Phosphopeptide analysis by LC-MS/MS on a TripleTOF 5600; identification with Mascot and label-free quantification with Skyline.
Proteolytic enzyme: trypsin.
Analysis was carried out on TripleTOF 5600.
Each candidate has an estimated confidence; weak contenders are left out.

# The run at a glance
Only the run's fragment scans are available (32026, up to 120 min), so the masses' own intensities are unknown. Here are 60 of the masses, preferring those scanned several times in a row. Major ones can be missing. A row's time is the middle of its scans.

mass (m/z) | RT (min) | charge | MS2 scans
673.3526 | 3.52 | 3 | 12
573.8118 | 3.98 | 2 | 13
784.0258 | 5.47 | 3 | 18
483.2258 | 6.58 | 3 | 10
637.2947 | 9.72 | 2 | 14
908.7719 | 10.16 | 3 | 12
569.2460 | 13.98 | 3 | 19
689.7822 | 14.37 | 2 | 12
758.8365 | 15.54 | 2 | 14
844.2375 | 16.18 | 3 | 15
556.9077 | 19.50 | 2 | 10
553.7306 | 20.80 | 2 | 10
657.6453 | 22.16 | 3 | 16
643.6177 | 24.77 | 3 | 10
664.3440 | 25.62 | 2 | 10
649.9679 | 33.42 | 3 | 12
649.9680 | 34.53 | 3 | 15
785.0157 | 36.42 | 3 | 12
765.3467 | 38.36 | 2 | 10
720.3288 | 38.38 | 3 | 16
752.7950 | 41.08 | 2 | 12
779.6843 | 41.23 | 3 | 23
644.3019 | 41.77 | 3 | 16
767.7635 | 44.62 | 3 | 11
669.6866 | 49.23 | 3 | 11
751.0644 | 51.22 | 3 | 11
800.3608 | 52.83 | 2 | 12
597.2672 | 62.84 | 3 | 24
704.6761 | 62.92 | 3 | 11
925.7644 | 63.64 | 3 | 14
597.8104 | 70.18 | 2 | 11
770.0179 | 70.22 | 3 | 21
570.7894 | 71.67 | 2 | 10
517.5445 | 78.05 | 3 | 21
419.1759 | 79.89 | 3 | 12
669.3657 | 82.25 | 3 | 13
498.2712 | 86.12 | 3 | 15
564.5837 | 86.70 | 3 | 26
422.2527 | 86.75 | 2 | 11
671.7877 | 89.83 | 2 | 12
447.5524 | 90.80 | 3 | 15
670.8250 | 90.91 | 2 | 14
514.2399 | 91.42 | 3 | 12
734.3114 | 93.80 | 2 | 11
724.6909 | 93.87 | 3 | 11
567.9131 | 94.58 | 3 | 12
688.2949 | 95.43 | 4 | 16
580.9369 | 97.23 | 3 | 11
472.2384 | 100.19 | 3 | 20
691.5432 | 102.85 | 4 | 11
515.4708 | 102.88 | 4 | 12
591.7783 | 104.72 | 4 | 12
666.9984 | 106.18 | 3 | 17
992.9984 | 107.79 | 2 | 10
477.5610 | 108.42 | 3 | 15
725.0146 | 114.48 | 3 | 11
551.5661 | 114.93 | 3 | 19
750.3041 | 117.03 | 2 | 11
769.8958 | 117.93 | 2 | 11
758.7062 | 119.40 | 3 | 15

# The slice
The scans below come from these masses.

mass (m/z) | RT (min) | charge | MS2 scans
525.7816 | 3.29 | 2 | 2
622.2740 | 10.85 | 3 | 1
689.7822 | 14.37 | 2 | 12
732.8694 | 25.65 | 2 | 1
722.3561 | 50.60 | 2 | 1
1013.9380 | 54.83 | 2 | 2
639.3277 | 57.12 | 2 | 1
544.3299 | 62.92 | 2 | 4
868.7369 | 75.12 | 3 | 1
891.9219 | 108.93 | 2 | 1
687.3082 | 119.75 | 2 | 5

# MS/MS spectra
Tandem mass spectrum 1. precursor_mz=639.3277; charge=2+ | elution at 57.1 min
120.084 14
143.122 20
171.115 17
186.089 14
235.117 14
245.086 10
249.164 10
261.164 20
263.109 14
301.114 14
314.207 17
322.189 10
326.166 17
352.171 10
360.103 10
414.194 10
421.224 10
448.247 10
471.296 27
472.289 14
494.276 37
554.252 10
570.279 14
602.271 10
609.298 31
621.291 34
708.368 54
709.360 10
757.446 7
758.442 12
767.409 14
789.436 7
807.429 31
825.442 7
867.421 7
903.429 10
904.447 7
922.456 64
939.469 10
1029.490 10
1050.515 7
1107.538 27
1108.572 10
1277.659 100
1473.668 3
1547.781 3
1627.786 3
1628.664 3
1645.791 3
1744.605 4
Possible identities:
  GLGQDVVDTAFR | 99%
What each peak is:
- 322.19: y2
- 494.28: y4
- 609.30: y5
- 708.37: y6
- 807.43: y7
- 922.46: y8
- 1050.52: y9
- 1107.54: y10
- 171.12: b2
- 570.28: b6
- 789.44: y7-H2O
- 904.45: y8-H2O
- 867.42: b9-H2O
- 301.11: internal-GQD
- 414.19: internal-LGQD

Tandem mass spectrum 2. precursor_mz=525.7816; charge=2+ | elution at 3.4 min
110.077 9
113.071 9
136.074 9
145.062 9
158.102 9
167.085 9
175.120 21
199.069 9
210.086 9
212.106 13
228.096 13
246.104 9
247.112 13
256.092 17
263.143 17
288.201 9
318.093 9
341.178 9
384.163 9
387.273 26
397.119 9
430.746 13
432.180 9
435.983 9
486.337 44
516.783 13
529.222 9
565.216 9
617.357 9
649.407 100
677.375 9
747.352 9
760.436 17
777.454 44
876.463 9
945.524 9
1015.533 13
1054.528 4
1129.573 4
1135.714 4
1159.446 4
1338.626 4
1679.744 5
Possible identities:
  DGTQYVVLR | 99%
What each peak is:
- 175.12: y1
- 288.20: y2
- 387.27: y3
- 486.34: y4
- 649.41: y5
- 777.45: y6
- 565.22: b5
- 876.46: b8
- 760.44: y6-NH3
- 430.75: y7-H2O^2+
- 256.09: b3-H2O
- 145.06: a2
- 246.10: a3
- 516.78: p-H2O^2+
- 136.07: Imm-Y

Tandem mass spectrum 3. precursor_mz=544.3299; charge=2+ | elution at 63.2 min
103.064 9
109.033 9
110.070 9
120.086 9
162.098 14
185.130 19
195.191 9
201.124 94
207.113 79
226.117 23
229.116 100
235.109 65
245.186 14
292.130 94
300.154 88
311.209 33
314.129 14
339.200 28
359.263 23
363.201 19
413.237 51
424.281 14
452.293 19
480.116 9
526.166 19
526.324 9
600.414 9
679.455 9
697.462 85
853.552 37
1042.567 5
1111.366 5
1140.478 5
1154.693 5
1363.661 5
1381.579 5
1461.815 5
Possible identities:
  SFGVPGAILVK | 99%
What each peak is:
- 359.26: y3
- 600.41: y6
- 697.46: y7
- 853.55: y9
- 235.11: b2
- 292.13: b3
- 207.11: a2
- 226.12: internal-PGA

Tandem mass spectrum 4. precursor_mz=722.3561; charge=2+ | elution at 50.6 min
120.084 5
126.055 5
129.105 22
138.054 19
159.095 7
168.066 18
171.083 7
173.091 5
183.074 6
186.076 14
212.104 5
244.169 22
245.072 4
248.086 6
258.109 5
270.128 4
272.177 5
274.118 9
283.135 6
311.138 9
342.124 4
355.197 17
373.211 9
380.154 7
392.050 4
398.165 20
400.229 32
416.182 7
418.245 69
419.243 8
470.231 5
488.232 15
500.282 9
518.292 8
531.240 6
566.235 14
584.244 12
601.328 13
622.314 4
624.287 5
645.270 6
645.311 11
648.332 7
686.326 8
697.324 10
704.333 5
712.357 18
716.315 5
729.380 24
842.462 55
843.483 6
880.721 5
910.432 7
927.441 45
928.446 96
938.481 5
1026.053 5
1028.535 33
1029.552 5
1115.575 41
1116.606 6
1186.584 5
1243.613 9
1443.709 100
Possible identities:
  EAGASWIQLDEPK | 99%
What each peak is:
- 244.17: y2
- 373.21: y3
- 488.23: y4
- 601.33: y5
- 729.38: y6
- 842.46: y7
- 1028.54: y8
- 1115.58: y9
- 1243.61: y11
- 622.31: y11^2+
- 258.11: b3
- 416.18: b5
- 355.20: y3-H2O
- 470.23: y4-H2O
- 712.36: y6-NH3
- 183.07: b2-H2O
- 311.14: b4-H2O
- 398.17: b5-H2O
- 584.24: b6-H2O
- 697.32: b7-H2O
- 938.48: b9-H2O
- 173.09: a2
- 1443.71: p

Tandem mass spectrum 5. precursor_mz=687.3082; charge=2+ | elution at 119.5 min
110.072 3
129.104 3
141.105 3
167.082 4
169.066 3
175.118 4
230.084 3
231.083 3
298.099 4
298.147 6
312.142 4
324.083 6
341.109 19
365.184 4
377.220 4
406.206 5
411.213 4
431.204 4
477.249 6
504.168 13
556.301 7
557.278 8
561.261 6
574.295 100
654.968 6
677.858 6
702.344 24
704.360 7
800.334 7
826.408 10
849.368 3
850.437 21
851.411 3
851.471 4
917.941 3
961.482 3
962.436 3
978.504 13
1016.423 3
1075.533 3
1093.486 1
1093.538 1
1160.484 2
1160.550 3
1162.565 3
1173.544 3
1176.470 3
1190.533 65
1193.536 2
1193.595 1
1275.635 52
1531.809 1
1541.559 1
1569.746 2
Possible identities:
  IS[+79.9663]DQYLPASGSR | 99%
What each peak is:
- 175.12: y1
- 406.21: y4
- 477.25: y5
- 574.30: y6
- 850.44: y8
- 978.50: y9
- 1093.54: y10
- 800.33: b6
- 557.28: y6-NH3
- 961.48: y9-NH3
- 1075.53: y10-H2O
- 1162.57: y11-H3PO4
- 702.34: b6-H3PO4

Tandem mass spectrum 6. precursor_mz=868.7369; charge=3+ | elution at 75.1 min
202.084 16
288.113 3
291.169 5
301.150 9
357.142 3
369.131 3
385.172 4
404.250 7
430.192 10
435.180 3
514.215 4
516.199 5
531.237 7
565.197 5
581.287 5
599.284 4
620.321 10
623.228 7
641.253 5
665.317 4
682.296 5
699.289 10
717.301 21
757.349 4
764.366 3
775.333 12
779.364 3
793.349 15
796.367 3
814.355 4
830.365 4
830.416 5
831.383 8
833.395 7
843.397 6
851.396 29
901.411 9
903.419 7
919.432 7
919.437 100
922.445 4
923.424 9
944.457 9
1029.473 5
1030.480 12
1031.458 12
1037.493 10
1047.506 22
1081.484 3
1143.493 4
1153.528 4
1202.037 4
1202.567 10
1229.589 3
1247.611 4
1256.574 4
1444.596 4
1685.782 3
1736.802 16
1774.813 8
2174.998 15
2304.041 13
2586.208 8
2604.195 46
Possible identities: no confident match

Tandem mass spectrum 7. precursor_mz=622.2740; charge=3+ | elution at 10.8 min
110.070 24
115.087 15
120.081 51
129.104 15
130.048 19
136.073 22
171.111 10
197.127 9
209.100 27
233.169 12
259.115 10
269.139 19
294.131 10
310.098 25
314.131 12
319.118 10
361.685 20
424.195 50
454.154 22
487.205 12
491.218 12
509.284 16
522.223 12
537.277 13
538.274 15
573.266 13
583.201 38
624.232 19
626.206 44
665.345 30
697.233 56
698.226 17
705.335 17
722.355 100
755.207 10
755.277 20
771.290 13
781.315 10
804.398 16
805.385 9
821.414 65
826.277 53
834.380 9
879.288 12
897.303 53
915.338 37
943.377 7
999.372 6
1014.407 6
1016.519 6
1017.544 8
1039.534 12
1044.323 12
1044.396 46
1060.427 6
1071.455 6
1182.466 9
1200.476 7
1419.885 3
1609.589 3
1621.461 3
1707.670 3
Possible identities:
  HATNLQGVFAAGDC[+305.0682]R | 90%
What each peak is:
- 583.20: y2
- 698.23: y3
- 826.28: y5
- 897.30: y6
- 1044.40: y7
- 1200.48: y9
- 209.10: b2
- 424.20: b4
- 537.28: b5
- 269.14: b5^2+
- 665.35: b6
- 722.36: b7
- 361.69: b7^2+
- 821.41: b8
- 1039.53: b10
- 1182.47: y9-H2O
- 705.34: b7-NH3
- 804.40: b8-NH3
- 509.28: a5
- 110.07: Imm-H
- 120.08: Imm-F

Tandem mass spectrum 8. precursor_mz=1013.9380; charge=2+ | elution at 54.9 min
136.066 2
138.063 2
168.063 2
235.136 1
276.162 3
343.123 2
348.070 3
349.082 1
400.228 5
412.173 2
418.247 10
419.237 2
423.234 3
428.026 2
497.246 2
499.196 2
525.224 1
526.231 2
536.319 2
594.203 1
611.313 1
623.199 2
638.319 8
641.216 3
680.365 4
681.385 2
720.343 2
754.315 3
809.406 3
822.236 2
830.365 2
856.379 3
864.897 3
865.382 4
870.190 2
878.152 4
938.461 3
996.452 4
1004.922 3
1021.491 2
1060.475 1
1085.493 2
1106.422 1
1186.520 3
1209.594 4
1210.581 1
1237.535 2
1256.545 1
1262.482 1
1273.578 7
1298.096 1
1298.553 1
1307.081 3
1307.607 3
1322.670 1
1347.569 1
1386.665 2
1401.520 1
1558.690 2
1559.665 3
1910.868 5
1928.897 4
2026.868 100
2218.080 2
Possible identities:
  ISS[+79.9663]TGDLSTM[+15.9949]EEGSLFTR | 50%
  ISST[+79.9663]GDLSTM[+15.9949]EEGSLFTR | 25%
  IS[+79.9663]STGDLSTM[+15.9949]EEGSLFTR | 20%
Same sequence; the site is what is uncertain.
What each peak is (best match):
- 276.16: y2
- 423.23: y3
- 536.32: y4
- 680.37: y6
- 809.41: y7
- 938.46: y8
- 1085.49: y9
- 1186.52: y10
- 1273.58: y11
- 1386.67: y12
- 1558.69: y14
- 830.37: y15^2+
- 641.22: b6
- 754.32: b7
- 1021.49: y9-CH4SO
- 1256.55: y11-NH3
- 864.90: y16-H3PO4^2+
- 623.20: b6-H2O
- 1004.92: p-H2O^2+
- 2026.87: p

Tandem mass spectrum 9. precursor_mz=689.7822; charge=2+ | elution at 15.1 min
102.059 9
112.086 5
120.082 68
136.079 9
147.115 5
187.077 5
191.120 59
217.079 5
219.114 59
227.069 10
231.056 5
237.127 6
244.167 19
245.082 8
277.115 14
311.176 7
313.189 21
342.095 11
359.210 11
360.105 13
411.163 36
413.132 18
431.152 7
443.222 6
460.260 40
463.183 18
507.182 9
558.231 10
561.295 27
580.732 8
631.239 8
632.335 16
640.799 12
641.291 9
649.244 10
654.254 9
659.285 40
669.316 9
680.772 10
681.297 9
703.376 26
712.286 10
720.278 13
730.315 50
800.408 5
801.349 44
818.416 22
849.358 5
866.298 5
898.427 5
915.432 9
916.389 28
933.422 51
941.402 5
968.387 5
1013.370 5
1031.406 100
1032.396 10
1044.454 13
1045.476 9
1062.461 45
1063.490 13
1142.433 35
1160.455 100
Possible identities:
  AFEDDAATFS[+79.9663]PK | 99%
What each peak is:
- 147.12: y1
- 244.17: y2
- 411.16: y3
- 558.23: y4
- 659.29: y5
- 730.32: y6
- 801.35: y7
- 916.39: y8
- 1031.41: y9
- 1160.46: y10
- 580.73: y10^2+
- 654.25: y11^2+
- 219.11: b2
- 463.18: b4
- 649.24: b6
- 720.28: b7
- 968.39: b9
- 313.19: y3-H3PO4
- 460.26: y4-H3PO4
- 561.30: y5-H3PO4
- 632.34: y6-H3PO4
- 703.38: y7-H3PO4
- 818.42: y8-H3PO4
- 933.42: y9-H3PO4
- 1062.46: y10-H3PO4
- 1142.43: y10-H2O
- 631.24: b6-H2O
- 191.12: a2
- 640.80: p-H3PO4^2+
- 680.77: p-H2O^2+
- 277.12: internal-FE
- 342.10: internal-EDD-H2O
- 360.11: internal-EDD
- 120.08: Imm-F

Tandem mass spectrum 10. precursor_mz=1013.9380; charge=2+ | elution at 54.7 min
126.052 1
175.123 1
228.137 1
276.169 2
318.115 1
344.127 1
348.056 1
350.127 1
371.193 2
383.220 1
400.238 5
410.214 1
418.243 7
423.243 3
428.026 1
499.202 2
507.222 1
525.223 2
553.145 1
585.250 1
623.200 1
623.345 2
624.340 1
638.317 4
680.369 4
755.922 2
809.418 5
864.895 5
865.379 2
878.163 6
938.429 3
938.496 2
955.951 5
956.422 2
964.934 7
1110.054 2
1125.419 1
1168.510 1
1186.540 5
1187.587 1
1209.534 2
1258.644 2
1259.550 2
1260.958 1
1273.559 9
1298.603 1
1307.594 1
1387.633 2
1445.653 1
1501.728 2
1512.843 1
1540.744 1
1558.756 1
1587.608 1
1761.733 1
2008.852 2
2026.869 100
Possible identities:
  ISST[+79.9663]GDLSTM[+15.9949]EEGSLFTR | 55%
  ISS[+79.9663]TGDLSTM[+15.9949]EEGSLFTR | 35%
  IS[+79.9663]STGDLSTM[+15.9949]EEGSLFTR | 5%
Same sequence; the site is what is uncertain.
What each peak is (best match):
- 276.17: y2
- 423.24: y3
- 623.35: y5
- 680.37: y6
- 809.42: y7
- 1186.54: y10
- 1273.56: y11
- 1168.51: y10-H2O
- 585.25: y10-NH3^2+
- 864.90: y16-H3PO4^2+
- 371.19: b4-H3PO4
- 623.20: b6-H2O
- 964.93: p-H3PO4^2+
- 2026.87: p

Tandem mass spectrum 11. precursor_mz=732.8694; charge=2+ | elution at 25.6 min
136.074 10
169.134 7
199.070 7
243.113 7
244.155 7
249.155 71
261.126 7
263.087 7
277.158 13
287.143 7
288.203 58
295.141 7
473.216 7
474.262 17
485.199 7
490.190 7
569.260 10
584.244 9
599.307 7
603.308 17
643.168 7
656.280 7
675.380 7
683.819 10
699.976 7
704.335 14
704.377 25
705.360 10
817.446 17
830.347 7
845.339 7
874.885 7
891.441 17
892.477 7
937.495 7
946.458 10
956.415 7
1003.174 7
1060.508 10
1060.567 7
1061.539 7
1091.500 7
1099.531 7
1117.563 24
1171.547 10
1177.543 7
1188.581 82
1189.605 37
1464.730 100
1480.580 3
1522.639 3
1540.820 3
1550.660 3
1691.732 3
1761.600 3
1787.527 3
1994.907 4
Possible identities:
  YIAGNELTEADIR | 99%
What each peak is:
- 288.20: y2
- 474.26: y4
- 603.31: y5
- 817.45: y7
- 1060.51: y9
- 1117.56: y10
- 1188.58: y11
- 277.16: b2
- 1177.54: b11
- 1099.53: y10-H2O
- 1171.55: y11-NH3
- 249.16: a2
- 1464.73: p
- 136.07: Imm-Y

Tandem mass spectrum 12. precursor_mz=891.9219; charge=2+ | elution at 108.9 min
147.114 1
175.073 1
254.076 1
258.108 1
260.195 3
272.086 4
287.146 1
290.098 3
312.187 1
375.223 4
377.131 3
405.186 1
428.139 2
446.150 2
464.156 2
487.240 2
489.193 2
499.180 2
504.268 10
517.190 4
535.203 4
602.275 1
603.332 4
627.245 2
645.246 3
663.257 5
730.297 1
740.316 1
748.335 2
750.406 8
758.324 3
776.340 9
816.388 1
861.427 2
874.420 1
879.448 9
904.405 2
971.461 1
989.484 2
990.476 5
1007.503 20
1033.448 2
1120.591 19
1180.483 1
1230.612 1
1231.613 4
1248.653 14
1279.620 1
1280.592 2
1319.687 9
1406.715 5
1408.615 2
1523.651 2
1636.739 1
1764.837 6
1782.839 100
Possible identities:
  SSDSSAQIQEFVEDLK | 99%
What each peak is:
- 147.11: y1
- 260.20: y2
- 375.22: y3
- 504.27: y4
- 603.33: y5
- 750.41: y6
- 879.45: y7
- 1007.50: y8
- 1120.59: y9
- 1248.65: y10
- 1319.69: y11
- 1406.72: y12
- 175.07: b2
- 290.10: b3
- 377.13: b4
- 464.16: b5
- 535.20: b6
- 663.26: b7
- 776.34: b8
- 904.41: b9
- 1033.45: b10
- 1408.62: b13
- 1523.65: b14
- 1636.74: b15
- 487.24: y4-NH3
- 861.43: y7-H2O
- 989.48: y8-H2O
- 990.48: y8-NH3
- 1231.61: y10-NH3
- 272.09: b3-H2O
- 446.15: b5-H2O
- 517.19: b6-H2O
- 645.25: b7-H2O
- 758.32: b8-H2O
- 1782.84: p
- 258.11: internal-QE

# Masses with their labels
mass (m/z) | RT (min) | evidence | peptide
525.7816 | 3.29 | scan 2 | DGTQYVVLR
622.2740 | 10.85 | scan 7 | HATNLQGVFAAGDC[+305.0682]R
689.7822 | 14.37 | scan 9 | AFEDDAATFS[+79.9663]PK
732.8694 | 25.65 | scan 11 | YIAGNELTEADIR
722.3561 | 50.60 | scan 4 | EAGASWIQLDEPK
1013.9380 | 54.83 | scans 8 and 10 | ISST[+79.9663]GDLSTM[+15.9949]EEGSLFTR (site uncertain)
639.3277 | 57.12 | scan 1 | GLGQDVVDTAFR
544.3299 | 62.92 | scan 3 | SFGVPGAILVK
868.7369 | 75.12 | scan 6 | unknown
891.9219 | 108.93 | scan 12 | SSDSSAQIQEFVEDLK
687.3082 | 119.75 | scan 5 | IS[+79.9663]DQYLPASGSR